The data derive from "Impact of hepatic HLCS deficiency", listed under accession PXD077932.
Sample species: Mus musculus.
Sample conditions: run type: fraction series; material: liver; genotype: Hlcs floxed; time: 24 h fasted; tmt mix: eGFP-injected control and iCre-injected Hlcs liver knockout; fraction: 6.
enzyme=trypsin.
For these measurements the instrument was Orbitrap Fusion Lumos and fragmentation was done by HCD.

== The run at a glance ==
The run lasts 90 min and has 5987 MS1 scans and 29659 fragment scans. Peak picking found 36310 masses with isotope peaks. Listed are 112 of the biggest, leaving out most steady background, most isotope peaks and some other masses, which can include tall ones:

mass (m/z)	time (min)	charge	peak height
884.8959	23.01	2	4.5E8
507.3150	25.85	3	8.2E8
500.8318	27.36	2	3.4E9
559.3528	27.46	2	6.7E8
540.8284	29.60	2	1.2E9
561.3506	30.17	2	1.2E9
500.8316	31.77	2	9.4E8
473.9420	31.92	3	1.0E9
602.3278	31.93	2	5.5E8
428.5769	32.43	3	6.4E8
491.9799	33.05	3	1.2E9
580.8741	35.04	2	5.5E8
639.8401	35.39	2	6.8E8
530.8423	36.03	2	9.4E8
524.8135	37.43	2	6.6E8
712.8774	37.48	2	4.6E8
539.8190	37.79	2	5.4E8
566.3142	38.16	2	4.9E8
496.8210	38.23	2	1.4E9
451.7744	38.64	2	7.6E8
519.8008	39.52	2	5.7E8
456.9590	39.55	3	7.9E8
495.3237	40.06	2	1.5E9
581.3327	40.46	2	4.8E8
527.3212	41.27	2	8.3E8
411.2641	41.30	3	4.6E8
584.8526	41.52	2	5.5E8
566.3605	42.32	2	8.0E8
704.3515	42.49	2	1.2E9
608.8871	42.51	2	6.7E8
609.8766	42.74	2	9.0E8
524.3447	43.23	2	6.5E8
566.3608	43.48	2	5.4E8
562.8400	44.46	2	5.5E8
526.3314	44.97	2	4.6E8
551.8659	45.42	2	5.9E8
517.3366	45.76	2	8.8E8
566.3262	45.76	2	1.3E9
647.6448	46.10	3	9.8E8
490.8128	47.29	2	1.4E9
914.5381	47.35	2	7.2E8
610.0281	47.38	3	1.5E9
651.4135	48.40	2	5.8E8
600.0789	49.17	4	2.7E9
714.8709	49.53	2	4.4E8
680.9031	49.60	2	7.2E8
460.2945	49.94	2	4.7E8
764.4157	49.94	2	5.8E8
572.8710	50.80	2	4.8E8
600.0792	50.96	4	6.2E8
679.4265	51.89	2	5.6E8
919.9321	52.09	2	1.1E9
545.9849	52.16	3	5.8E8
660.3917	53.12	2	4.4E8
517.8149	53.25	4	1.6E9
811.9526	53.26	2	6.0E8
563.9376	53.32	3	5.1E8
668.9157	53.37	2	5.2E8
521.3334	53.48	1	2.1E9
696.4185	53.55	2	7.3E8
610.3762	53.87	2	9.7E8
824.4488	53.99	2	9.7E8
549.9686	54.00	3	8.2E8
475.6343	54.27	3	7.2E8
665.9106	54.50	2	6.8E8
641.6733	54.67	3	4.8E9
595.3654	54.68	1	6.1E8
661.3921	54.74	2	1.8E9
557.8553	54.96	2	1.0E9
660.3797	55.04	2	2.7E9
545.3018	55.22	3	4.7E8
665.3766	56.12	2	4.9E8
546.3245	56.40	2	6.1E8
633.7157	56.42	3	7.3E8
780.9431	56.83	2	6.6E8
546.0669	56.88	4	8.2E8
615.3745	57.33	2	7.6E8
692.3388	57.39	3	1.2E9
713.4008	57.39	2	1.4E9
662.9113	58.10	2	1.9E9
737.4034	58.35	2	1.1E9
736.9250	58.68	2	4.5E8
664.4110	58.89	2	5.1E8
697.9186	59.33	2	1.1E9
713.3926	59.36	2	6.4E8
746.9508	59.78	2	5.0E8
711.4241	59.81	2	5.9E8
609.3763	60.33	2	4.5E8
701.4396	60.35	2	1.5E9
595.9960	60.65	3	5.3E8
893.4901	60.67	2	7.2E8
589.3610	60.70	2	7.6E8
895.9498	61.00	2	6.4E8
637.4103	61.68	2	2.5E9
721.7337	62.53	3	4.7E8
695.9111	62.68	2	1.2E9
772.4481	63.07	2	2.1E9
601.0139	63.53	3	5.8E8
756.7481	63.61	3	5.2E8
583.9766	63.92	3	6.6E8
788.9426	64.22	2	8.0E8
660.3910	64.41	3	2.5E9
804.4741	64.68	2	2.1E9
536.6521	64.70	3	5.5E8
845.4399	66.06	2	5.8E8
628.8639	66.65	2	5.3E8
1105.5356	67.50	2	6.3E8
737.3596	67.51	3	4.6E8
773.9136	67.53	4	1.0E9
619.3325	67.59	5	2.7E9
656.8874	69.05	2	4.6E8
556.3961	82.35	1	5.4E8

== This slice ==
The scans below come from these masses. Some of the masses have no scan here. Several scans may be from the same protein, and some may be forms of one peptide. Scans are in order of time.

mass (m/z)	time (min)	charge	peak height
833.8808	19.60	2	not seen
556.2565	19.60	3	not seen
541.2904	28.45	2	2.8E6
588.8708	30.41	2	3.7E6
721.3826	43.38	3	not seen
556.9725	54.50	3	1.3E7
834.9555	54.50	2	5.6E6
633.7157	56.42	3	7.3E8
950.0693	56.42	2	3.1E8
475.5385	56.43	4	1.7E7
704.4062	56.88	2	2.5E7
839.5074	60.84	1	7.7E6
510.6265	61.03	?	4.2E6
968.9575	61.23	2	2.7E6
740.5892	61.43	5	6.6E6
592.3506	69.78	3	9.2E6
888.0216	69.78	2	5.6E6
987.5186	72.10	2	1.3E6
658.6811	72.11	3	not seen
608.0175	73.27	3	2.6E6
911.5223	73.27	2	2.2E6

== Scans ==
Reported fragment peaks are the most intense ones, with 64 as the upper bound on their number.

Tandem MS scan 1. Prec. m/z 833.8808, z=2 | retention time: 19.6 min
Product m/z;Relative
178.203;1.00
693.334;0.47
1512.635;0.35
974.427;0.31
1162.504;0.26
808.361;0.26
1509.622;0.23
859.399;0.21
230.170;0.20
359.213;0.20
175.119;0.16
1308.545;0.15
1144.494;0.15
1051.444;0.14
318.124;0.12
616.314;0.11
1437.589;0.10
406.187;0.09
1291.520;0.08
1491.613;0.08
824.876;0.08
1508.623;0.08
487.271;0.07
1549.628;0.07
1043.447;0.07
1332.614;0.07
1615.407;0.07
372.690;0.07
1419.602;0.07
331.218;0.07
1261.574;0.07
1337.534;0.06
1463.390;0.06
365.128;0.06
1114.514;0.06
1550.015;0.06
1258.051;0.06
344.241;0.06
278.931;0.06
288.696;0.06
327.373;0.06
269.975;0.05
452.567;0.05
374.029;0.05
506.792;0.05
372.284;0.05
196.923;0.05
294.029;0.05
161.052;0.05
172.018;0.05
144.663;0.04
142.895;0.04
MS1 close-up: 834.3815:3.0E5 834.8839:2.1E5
Peaks accounted for:
- 175.12: y1
- 230.17: cleaved tag
- 318.12: y2-NH3
- 331.22: a1
- 359.21: b1
- 406.19: y3
- 487.27: b2
- 616.31: b3
- 693.33: y6
- 808.36: y7
- 824.88: prec-H2O++
- 859.40: b5
- 974.43: b6
- 1043.45: b7-H2O
- 1051.44: y9
- 1144.49: b8-H2O
- 1162.50: b8
- 1261.57: b9
- 1291.52: y11-NH3
- 1308.55: y11
- 1332.61: b10
Candidate: [TMT6plex]-EQEQDDSTVAC[Carbamidomethyl]R
Probability correct: 99%

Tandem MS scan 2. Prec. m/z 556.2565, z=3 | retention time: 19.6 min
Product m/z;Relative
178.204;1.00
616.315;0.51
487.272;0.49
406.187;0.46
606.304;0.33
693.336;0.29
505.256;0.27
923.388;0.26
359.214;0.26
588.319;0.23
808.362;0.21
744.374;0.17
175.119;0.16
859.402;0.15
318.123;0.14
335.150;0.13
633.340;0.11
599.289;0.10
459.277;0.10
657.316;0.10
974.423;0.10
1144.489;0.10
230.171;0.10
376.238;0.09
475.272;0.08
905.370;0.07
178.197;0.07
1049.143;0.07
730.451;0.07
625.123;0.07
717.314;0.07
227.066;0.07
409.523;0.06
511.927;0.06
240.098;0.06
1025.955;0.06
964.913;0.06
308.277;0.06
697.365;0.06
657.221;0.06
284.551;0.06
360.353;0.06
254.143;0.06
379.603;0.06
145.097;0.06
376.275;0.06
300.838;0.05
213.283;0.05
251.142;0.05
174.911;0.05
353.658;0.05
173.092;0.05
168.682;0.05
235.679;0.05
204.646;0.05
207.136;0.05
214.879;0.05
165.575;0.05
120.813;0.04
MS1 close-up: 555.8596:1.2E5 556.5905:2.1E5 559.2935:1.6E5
Same neutral mass as scan 1, at another charge and at about the same time. The peaks in common include that scan's b2, b3, b5, b6, y1, y3, y6 and y7.
Peaks accounted for:
- 175.12: y1
- 230.17: cleaved tag
- 318.12: y2-NH3
- 335.15: y2
- 359.21: b1
- 406.19: y3
- 459.28: a2
- 487.27: b2
- 505.26: y4
- 588.32: a3
- 599.29: b3-NH3
- 606.30: y5
- 616.32: b3
- 693.34: y6
- 744.37: b4
- 808.36: y7
- 859.40: b5
- 923.39: y8
- 974.42: b6
- 1144.49: b8-H2O
Candidate: [TMT6plex]-EQEQDDSTVAC[Carbamidomethyl]R
Probability correct: 99%

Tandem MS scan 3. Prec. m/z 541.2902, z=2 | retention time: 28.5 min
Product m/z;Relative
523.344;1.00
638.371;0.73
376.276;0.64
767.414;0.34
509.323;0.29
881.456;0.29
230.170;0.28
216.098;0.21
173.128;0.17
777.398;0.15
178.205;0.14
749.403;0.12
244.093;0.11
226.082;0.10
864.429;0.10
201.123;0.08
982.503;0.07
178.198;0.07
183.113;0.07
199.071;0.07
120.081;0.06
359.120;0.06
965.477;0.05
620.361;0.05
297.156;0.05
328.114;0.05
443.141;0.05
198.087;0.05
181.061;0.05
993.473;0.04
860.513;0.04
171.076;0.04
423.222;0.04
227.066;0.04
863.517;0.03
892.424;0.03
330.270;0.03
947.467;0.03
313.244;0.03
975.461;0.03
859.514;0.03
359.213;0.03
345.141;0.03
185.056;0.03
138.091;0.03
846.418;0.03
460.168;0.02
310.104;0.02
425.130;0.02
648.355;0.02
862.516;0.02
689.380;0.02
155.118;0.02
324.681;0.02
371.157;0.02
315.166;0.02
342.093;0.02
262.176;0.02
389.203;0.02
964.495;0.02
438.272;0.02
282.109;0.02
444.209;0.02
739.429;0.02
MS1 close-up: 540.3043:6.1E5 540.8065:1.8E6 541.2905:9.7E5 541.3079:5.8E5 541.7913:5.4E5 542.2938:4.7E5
Peaks accounted for:
- 120.08: imm F
- 173.13: a2
- 183.11: b2-H2O
- 198.09: int. TN-H2O
- 201.12: b2
- 216.10: int. TN
- 226.08: int. NE-H2O
- 230.17: cleaved tag
- 244.09: int. NE
- 297.16: b3-H2O
- 315.17: b3
- 345.14: int. TNE
- 359.12: int. NED
- 376.28: y1
- 444.21: b4
- 460.17: int. TNED
- 523.34: y2
- 620.36: y3-H2O
- 638.37: y3
- 749.40: y4-H2O
- 767.41: y4
- 864.43: y5-NH3
- 881.46: y5
- 964.50: y6-H2O
- 965.48: y6-NH3
- 982.50: y6
Candidate: VTNEDFK[TMT6plex]
Probability correct: 99%

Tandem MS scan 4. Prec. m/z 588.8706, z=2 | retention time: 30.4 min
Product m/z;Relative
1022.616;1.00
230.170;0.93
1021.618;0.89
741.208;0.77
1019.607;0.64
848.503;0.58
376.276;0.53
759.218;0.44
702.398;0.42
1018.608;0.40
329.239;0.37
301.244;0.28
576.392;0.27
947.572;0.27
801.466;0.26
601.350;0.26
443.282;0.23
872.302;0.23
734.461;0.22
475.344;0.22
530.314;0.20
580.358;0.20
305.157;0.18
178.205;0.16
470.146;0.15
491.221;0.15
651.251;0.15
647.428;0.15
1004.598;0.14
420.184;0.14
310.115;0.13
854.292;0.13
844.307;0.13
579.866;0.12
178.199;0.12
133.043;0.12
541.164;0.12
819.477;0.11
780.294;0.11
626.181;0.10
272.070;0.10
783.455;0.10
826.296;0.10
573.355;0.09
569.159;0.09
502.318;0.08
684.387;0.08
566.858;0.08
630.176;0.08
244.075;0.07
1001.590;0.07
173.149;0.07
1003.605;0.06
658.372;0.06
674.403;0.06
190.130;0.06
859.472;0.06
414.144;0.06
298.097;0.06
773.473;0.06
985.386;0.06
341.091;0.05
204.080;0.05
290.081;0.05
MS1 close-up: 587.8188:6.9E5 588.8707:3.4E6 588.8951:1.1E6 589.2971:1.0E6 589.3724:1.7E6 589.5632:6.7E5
Peaks accounted for:
- 230.17: cleaved tag
- 301.24: a1
- 329.24: b1
- 376.28: y1
- 443.28: b2
- 475.34: y2
- 502.32: a3
- 530.31: b3
- 573.36: a4
- 576.39: y3
- 579.87: prec-H2O++
- 580.36: prec-NH3++
- 601.35: b4
- 647.43: y4
- 674.40: a5
- 684.39: b5-H2O
- 702.40: b5
- 734.46: y5
- 773.47: a6
- 783.46: b6-H2O
- 801.47: b6
- 848.50: y6
Candidate: [TMT6plex]-VNSATVK[TMT6plex]
Probability correct: 99%

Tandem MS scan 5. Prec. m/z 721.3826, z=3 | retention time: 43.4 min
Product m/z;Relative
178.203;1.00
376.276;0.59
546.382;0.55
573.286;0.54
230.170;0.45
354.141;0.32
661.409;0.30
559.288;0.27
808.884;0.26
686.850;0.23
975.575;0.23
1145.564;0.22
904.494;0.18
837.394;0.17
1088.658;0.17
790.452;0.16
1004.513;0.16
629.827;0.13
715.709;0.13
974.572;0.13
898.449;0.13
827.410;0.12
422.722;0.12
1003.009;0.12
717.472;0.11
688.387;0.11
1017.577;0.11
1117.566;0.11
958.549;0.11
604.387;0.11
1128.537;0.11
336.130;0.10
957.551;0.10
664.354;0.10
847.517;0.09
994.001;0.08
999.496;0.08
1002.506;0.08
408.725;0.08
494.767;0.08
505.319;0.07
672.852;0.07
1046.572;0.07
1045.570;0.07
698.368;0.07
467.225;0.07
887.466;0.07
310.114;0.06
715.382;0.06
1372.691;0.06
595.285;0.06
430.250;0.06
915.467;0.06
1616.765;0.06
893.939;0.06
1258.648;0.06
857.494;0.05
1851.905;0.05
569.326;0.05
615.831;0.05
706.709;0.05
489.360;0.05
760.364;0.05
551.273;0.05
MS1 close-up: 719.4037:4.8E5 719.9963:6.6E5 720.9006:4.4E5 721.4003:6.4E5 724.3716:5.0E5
Peaks accounted for:
- 230.17: cleaved tag
- 376.28: y1
- 422.72: b5++
- 430.25: b2
- 489.36: y2
- 546.38: y3
- 569.33: b3-NH3
- 573.29: b8++
- 615.83: y9-NH3++
- 629.83: b9++
- 661.41: y4
- 686.85: b10++
- 698.37: b4-NH3
- 715.71: prec-NH3+++
- 790.45: y5
- 808.88: b12++
- 827.41: b5-NH3
- 837.39: b13++
- 887.47: y6-NH3
- 893.94: b14++
- 898.45: b6-NH3
- 904.49: y6
- 915.47: b6
- 999.50: b7-NH3
- 1017.58: y7
- 1117.57: a8
- 1128.54: b8-NH3
- 1145.56: b8
- 1258.65: b9
- 1372.69: b10
- 1616.77: b12
Candidate: [TMT6plex]-AEREEATELNEDGLK[TMT6plex]
Probability correct: 99%

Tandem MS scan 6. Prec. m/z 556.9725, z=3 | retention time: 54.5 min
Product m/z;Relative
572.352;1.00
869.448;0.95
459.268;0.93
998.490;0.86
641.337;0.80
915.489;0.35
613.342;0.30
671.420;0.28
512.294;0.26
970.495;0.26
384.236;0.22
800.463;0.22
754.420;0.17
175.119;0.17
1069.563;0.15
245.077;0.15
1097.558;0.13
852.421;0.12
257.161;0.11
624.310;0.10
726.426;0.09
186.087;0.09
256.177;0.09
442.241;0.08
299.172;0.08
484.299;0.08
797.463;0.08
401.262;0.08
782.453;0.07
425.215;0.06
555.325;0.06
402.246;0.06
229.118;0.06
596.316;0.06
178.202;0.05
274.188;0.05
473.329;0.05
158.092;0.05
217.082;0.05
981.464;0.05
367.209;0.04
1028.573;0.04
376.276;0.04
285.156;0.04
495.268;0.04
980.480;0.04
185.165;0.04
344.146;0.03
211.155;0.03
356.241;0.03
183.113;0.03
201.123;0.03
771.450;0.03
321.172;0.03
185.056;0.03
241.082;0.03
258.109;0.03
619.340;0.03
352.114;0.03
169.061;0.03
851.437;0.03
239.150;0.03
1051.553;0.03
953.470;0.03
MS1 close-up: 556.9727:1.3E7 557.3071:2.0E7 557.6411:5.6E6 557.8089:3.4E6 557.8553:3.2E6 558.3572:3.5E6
Peaks accounted for:
- 158.09: y1-NH3
- 175.12: y1
- 186.09: int. GQ
- 201.12: int. ID-CO
- 217.08: int. DE-CO
- 229.12: int. ID
- 239.15: b2-NH3
- 245.08: int. DE
- 256.18: b2
- 257.16: y2-NH3
- 258.11: int. QE
- 274.19: y2
- 285.16: int. GQV
- 299.17: int. IGQ
- 321.17: b5++
- 344.15: int. DEV
- 356.24: a3
- 367.21: b3-NH3
- 384.24: b3
- 402.25: y3
- 442.24: y4-NH3
- 459.27: y4
- 484.30: a4
- 495.27: b4-NH3
- 512.29: b4
- 555.33: y5-NH3
- 572.35: y5
- 613.34: a5
- 624.31: b5-NH3
- 641.34: b5
- 671.42: y6
- 726.43: a6
- 754.42: b6
- 782.45: y7-H2O
- 800.46: y7
- 851.44: b7-H2O
- 852.42: b7-NH3
- 869.45: b7
- 915.49: y8
- 970.50: a8
- 980.48: b8-H2O
- 981.46: b8-NH3
- 998.49: b8
- 1028.57: y9
- 1069.56: a9
- 1097.56: b9
Candidate: RVQQEIDEVIGQVR
Probability correct: 99%

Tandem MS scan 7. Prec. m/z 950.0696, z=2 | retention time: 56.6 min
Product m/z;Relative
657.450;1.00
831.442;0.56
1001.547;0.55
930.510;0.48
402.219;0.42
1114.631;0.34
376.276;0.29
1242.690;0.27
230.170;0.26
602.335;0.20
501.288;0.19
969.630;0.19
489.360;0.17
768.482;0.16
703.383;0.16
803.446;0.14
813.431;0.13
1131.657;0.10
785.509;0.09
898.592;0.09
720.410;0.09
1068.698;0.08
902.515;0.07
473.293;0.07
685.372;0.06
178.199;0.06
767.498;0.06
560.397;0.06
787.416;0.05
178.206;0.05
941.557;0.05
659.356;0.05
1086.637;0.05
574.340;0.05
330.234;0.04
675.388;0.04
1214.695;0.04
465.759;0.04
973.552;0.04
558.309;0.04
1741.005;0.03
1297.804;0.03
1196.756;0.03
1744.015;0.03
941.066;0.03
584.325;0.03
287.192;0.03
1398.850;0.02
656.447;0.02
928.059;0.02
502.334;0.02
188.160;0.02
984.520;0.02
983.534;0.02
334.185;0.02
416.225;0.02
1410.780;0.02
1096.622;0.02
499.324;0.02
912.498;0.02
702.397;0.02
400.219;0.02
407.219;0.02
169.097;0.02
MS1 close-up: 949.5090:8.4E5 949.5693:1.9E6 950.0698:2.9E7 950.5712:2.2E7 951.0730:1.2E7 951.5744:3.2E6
Peaks accounted for:
- 169.10: int. PA
- 230.17: cleaved tag
- 287.19: b1
- 376.28: y1
- 400.22: int. TQVA
- 402.22: b2
- 473.29: a3
- 489.36: y2
- 501.29: b3
- 560.40: y3
- 574.34: a4
- 584.33: b4-H2O
- 602.34: b4
- 657.45: y4
- 675.39: a5
- 685.37: b5-H2O
- 703.38: b5
- 768.48: y5-NH3
- 785.51: y5
- 803.45: a6
- 813.43: b6-H2O
- 831.44: b6
- 898.59: y6
- 902.52: a7
- 912.50: b7-H2O
- 930.51: b7
- 941.07: prec-H2O++
- 941.56: prec-NH3++
- 969.63: y7
- 973.55: a8
- 983.53: b8-H2O
- 984.52: b8-NH3
- 1001.55: b8
- 1068.70: y8
- 1086.64: a9
- 1096.62: b9-H2O
- 1114.63: b9
- 1196.76: y9
- 1214.70: a10
- 1242.69: b10
- 1297.80: y10
- 1398.85: y11
- 1410.78: b12
Candidate: [TMT6plex]-GDVTTQVALQPALK[TMT6plex]
Probability correct: 99%

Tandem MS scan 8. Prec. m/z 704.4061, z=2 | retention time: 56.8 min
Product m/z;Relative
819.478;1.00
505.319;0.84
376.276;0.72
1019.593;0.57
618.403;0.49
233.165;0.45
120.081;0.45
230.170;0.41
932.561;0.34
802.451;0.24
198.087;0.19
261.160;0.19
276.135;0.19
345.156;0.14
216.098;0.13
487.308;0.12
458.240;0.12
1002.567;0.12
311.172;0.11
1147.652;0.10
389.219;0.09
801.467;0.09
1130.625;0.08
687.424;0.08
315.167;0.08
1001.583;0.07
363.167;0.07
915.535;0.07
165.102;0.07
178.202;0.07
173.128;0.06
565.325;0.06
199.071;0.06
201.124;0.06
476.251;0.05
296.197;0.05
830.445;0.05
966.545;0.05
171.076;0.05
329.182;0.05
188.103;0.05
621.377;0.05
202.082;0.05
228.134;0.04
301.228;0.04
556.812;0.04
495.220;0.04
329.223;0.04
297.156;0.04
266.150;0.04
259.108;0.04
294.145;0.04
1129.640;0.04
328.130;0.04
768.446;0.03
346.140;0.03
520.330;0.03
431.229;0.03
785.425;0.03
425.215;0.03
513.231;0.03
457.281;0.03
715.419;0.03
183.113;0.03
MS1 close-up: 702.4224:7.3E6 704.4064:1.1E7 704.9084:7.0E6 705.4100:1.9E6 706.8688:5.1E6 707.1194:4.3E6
Peaks accounted for:
- 120.08: imm F
- 173.13: int. SL-CO
- 183.11: int. SL-H2O
- 188.10: int. QS-CO
- 198.09: int. QS-H2O
- 201.12: int. SL
- 202.08: int. NS
- 216.10: int. QS
- 228.13: int. LN
- 230.17: cleaved tag
- 233.17: a2
- 261.16: b2
- 276.14: int. FQ
- 297.16: int. SLN-H2O
- 311.17: int. QSL-H2O
- 315.17: int. SLN
- 329.18: int. QSL
- 345.16: int. FQS-H2O
- 363.17: int. FQS
- 376.28: y1
- 389.22: b3
- 458.24: b4-H2O
- 476.25: b4
- 487.31: y2-H2O
- 505.32: y2
- 565.33: y8-H2O++
- 618.40: y3
- 687.42: y4-H2O
- 801.47: y5-H2O
- 802.45: y5-NH3
- 819.48: y5
- 915.54: y6-NH3
- 932.56: y6
- 1001.58: y7-H2O
- 1002.57: y7-NH3
- 1019.59: y7
- 1129.64: y8-H2O
- 1130.63: y8-NH3
- 1147.65: y8
Candidate: LFQSLNSLEK[TMT6plex]
Probability correct: 99%

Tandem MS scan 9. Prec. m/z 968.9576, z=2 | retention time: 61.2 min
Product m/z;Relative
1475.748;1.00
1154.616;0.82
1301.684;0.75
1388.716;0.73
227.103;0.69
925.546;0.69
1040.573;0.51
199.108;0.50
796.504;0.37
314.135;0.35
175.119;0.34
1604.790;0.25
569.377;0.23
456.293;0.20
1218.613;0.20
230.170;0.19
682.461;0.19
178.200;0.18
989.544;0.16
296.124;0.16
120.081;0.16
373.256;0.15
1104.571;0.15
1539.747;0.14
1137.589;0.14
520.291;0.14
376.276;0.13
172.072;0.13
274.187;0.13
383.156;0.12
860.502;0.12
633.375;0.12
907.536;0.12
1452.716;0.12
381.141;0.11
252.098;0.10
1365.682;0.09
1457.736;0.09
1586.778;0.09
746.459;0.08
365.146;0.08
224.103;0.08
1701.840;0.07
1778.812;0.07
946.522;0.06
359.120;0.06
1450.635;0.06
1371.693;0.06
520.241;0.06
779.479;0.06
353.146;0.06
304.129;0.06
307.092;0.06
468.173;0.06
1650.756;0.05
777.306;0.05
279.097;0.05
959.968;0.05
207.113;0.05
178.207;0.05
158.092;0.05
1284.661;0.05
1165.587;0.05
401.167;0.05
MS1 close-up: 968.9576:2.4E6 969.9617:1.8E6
Peaks accounted for:
- 120.08: imm F
- 158.09: y1-NH3
- 172.07: b2
- 175.12: y1
- 252.10: b3-NH3
- 274.19: y2
- 296.12: int. PES-H2O
- 314.14: int. PES
- 359.12: int. NDE
- 373.26: y3
- 381.14: b4-NH3
- 401.17: int. PESS
- 456.29: y4-CH4SO
- 468.17: b5-NH3
- 520.29: y4
- 569.38: y5-CH4SO
- 633.38: y5
- 682.46: y6-CH4SO
- 746.46: y6
- 796.50: y7-CH4SO
- 860.50: y7
- 925.55: y8-CH4SO
- 989.54: y8
- 1040.57: y9-CH4SO
- 1104.57: y9
- 1154.62: y10-CH4SO
- 1218.61: y10
- 1301.68: y11-CH4SO
- 1365.68: y11
- 1388.72: y12-CH4SO
- 1452.72: y12
- 1475.75: y13-CH4SO
- 1539.75: y13
- 1604.79: y14-CH4SO
- 1701.84: y15-CH4SO
Candidate: GNPESSFNDENLLM[Oxidation]VVR
Probability correct: 99%

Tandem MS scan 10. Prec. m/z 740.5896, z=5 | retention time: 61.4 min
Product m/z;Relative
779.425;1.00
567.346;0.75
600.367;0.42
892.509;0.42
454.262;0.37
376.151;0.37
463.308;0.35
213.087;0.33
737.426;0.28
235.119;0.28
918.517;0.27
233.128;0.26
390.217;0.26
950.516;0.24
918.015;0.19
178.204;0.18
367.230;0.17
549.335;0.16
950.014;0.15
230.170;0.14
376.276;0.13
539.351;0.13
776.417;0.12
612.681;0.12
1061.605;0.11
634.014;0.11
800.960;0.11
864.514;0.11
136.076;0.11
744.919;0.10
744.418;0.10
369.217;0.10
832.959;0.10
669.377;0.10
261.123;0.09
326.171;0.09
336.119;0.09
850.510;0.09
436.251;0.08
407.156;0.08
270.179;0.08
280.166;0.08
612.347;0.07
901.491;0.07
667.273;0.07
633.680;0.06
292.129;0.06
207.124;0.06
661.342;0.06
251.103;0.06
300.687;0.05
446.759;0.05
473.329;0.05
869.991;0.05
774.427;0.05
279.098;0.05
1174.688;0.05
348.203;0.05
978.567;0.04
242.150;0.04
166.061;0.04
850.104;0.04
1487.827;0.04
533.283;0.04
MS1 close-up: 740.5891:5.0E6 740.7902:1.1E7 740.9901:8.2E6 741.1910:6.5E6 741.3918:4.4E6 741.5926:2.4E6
Peaks accounted for:
- 136.08: imm Y
- 207.12: int. PH-CO
- 213.09: int. PD
- 230.17: cleaved tag
- 233.13: int. PY-CO
- 235.12: int. PH
- 242.15: int. QI
- 251.10: int. YD-CO
- 261.12: int. PY
- 279.10: int. YD
- 292.13: int. YGA
- 300.69: y3++
- 326.17: int. LPD
- 336.12: int. DYG
- 348.20: int. PHI
- 367.23: b1
- 369.22: y4++
- 376.15: int. PYD
- 376.28: y1
- 390.22: b5++
- 407.16: int. DYGA
- 436.25: b2-H2O
- 446.76: b6++
- 454.26: b2
- 463.31: y2
- 533.28: int. PHINA
- 539.35: a3
- 549.34: b3-H2O
- 567.35: b3
- 600.37: y3
- 633.68: y14+++
- 634.01: y14+++ M+1
- 661.34: int. PHINAQ
- 667.27: int. PYDYGA
- 737.43: y4
- 744.42: y11-CH4SO++
- 744.92: y11-CH4SO++ M+1
- 776.42: y11++
- 779.43: b5
- 800.96: y12-CH4SO++
- 832.96: y12++
- 850.51: y5
- 864.51: a6
- 892.51: b6
- 901.49: y13++
- 918.02: y14-CH4SO++
- 918.52: y14-CH4SO++ M+1
- 950.01: y14++
- 950.52: y14++ M+1
- 978.57: y6
- 1061.61: y7-CH4SO
- 1174.69: y8-CH4SO
- 1487.83: y11-CH4SO
Candidate: [TMT6plex]-HSLPDLPYDYGALEPHINAQIM[Oxidation]QLHHSK[TMT6plex]
Probability correct: 99%

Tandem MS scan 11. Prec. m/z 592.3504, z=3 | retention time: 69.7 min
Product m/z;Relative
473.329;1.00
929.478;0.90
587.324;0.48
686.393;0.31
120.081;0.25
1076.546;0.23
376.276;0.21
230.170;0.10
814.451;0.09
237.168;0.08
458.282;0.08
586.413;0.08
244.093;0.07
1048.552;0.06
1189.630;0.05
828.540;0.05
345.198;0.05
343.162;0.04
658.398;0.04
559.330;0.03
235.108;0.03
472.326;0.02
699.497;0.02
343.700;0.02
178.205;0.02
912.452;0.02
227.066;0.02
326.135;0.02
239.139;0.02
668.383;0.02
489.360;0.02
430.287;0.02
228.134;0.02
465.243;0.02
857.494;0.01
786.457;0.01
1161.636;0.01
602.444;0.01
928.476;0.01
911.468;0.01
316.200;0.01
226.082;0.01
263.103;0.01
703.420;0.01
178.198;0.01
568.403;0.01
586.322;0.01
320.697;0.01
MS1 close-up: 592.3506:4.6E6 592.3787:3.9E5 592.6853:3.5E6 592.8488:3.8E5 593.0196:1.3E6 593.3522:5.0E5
Peaks accounted for:
- 120.08: imm F
- 228.13: int. VQ
- 230.17: cleaved tag
- 235.11: int. DF-CO
- 237.17: y2++
- 244.09: int. QD
- 263.10: int. DF
- 343.16: int. VQD
- 345.20: b1
- 376.28: y1
- 430.29: a2
- 458.28: b2
- 473.33: y2
- 559.33: a3
- 568.40: y3-H2O
- 586.41: y3
- 587.32: b3
- 658.40: a4
- 668.38: b4-H2O
- 686.39: b4
- 699.50: y4
- 786.46: a5
- 814.45: b5
- 911.47: b6-H2O
- 912.45: b6-NH3
- 929.48: b6
- 1048.55: a7
- 1076.55: b7
- 1161.64: a8
- 1189.63: b8
Candidate: [TMT6plex]-DIEVQDFLIPK[TMT6plex]
Probability correct: 99%

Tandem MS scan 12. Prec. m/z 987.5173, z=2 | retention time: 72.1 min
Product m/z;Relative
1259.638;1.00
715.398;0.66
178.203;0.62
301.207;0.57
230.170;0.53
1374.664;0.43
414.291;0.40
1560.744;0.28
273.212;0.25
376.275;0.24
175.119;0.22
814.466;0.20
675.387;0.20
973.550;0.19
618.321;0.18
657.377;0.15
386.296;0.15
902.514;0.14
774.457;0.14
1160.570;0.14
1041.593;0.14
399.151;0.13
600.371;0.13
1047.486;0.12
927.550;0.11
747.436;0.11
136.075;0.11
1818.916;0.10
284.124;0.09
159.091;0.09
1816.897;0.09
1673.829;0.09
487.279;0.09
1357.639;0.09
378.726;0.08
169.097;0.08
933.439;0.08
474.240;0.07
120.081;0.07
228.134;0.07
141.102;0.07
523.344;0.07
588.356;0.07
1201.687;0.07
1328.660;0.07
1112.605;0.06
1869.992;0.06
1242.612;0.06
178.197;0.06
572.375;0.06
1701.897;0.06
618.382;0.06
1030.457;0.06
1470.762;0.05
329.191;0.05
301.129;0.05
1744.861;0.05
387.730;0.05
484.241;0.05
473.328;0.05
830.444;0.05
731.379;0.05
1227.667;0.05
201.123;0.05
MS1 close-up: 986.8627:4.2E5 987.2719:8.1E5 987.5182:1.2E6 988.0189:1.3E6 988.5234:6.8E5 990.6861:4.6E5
Peaks accounted for:
- 159.09: imm W
- 175.12: y1
- 201.12: int. VT
- 228.13: int. IN
- 230.17: cleaved tag
- 273.21: a1
- 301.13: int. NW
- 301.21: b1
- 386.30: a2
- 414.29: b2
- 572.38: a3
- 600.37: b3
- 618.32: y5
- 715.40: b4
- 814.47: b5
- 927.55: b6
- 933.44: y7
- 1030.46: y8-NH3
- 1041.59: b7
- 1047.49: y8
- 1160.57: y9
- 1227.67: b8
- 1242.61: y10-NH3
- 1259.64: y10
- 1357.64: y11-NH3
- 1374.66: y11
- 1470.76: b10
- 1560.74: y12
- 1673.83: y13
Candidate: [TMT6plex]-AIWN[Deamidated]VINWENVTER
Probability correct: 99%

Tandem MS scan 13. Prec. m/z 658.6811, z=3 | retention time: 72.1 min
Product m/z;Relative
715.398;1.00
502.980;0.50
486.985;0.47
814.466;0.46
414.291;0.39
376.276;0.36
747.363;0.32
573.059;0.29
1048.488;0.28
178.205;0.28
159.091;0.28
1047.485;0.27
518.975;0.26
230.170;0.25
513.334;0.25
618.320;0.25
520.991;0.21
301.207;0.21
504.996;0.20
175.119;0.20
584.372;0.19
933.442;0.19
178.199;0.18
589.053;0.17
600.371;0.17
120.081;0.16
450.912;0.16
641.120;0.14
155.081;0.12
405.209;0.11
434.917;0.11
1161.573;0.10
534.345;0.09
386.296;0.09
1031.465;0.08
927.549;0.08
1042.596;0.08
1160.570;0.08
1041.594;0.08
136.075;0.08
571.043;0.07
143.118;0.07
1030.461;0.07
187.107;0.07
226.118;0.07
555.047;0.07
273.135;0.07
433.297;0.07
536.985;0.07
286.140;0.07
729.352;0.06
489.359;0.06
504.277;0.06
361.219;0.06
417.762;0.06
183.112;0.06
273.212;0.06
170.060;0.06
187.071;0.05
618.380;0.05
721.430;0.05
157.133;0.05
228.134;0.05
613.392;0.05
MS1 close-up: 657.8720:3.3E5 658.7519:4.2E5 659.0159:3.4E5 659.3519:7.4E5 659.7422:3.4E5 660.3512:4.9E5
Same neutral mass as scan 12, in a different charge state and at about the same time. The peaks in common include scan 12's b5, b6, b7, y1, y5, y7, y8 and y9.
Peaks accounted for:
- 159.09: imm W
- 175.12: y1
- 228.13: int. IN
- 230.17: cleaved tag
- 273.21: a1
- 301.21: b1
- 386.30: a2
- 405.21: y3
- 414.29: b2
- 504.28: y4
- 600.37: b3
- 618.32: y5
- 715.40: b4
- 729.35: y6-H2O
- 747.36: y6
- 814.47: b5
- 927.55: b6
- 933.44: y7
- 1030.46: y8-NH3
- 1031.47: y8-NH3 M+1
- 1041.59: b7
- 1042.60: b7 M+1
- 1047.49: y8
- 1048.49: y8 M+1
- 1160.57: y9
- 1161.57: y9 M+1
Candidate: [TMT6plex]-AIWN[Deamidated]VINWENVTER
Probability correct: 99%

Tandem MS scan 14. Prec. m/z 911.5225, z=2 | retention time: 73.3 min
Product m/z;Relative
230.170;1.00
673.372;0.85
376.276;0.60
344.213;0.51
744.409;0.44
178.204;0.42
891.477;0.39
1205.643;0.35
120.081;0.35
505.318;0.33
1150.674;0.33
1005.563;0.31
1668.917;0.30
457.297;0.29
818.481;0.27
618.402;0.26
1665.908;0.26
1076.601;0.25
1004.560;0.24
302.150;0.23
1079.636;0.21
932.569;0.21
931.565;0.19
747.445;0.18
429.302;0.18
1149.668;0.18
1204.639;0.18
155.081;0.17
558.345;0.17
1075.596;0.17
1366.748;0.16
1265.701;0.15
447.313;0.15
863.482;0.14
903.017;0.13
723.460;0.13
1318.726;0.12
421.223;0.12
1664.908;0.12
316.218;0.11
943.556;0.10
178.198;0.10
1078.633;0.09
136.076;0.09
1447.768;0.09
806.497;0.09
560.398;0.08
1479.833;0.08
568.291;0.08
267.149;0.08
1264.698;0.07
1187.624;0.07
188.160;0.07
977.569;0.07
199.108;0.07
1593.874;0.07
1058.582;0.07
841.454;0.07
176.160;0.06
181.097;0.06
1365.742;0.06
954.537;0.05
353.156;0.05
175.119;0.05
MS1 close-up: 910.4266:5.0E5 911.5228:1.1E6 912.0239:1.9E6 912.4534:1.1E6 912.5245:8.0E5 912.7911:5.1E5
Peaks accounted for:
- 120.08: imm F
- 230.17: cleaved tag
- 316.22: a1
- 344.21: b1
- 376.28: y1
- 429.30: a2
- 457.30: b2
- 505.32: y2
- 558.35: b3
- 618.40: y3
- 673.37: b4
- 744.41: b5
- 747.45: y4
- 818.48: y5
- 863.48: a6
- 891.48: b6
- 931.57: y6
- 932.57: y6 M+1
- 1004.56: b7
- 1005.56: b7 M+1
- 1075.60: b8
- 1078.63: y7
- 1149.67: y8
- 1187.62: b9-NH3
- 1204.64: b9
- 1264.70: y9
- 1365.74: y10
Candidate: [TMT6plex]-NLTDAFLAEIEK[TMT6plex]
Probability correct: 99%

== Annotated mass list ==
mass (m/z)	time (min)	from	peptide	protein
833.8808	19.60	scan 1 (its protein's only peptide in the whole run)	[TMT6plex]-EQEQDDSTVAC[Carbamidomethyl]R	Kdm3b (rests on one peptide)
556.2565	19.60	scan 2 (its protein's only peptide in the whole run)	[TMT6plex]-EQEQDDSTVAC[Carbamidomethyl]R	Kdm3b (rests on one peptide)
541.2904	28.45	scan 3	VTNEDFK[TMT6plex]	Psmc1
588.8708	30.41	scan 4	[TMT6plex]-VNSATVK[TMT6plex]	Man2a1
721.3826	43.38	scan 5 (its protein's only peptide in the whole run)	[TMT6plex]-AEREEATELNEDGLK[TMT6plex]	Rccd1 (rests on one peptide)
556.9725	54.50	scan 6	RVQQEIDEVIGQVR	Cyp2d9
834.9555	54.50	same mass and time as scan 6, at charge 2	RVQQEIDEVIGQVR	Cyp2d9
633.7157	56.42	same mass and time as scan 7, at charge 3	[TMT6plex]-GDVTTQVALQPALK[TMT6plex]	Sod2
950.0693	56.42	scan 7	[TMT6plex]-GDVTTQVALQPALK[TMT6plex]	Sod2
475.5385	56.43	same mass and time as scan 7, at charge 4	[TMT6plex]-GDVTTQVALQPALK[TMT6plex]	Sod2
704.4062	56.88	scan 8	LFQSLNSLEK[TMT6plex]	Man2a1
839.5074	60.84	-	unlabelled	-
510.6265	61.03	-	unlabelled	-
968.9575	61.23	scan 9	GNPESSFNDENLLM[Oxidation]VVR	Cyp2d9
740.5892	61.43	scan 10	[TMT6plex]-HSLPDLPYDYGALEPHINAQIM[Oxidation]QLHHSK[TMT6plex]	Sod2
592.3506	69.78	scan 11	[TMT6plex]-DIEVQDFLIPK[TMT6plex]	Cyp2d9 (or a close relative)
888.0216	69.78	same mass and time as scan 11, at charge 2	[TMT6plex]-DIEVQDFLIPK[TMT6plex]	Cyp2d9 (or a close relative)
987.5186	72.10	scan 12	[TMT6plex]-AIWN[Deamidated]VINWENVTER	Sod2
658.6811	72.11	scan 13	[TMT6plex]-AIWN[Deamidated]VINWENVTER	Sod2
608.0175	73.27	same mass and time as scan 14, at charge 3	[TMT6plex]-NLTDAFLAEIEK[TMT6plex]	Cyp2d9 (or a close relative)
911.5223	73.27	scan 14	[TMT6plex]-NLTDAFLAEIEK[TMT6plex]	Cyp2d9 (or a close relative)

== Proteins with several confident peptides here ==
- Scans 4 and 8: 2 peptides of Alpha-mannosidase 2 (Man2a1, P27046). These scans cover residues 587-596 and 668-674 of its 1150 residues.
- Scans 6, 9, 11 and 14: 4 peptides of Cytochrome P450 2D9 (Cyp2d9, P11714). These scans cover residues 273-284, 287-303, 333-346 and 384-394 of its 504 residues. 2 of the peptides could also come from a close relative.
- Scans 7, 10, 12 and 13: 3 peptides of Superoxide dismutase [Mn], mitochondrial (Sod2, P09671). These scans cover residues 26-53, 76-89 and 203-216 of its 222 residues.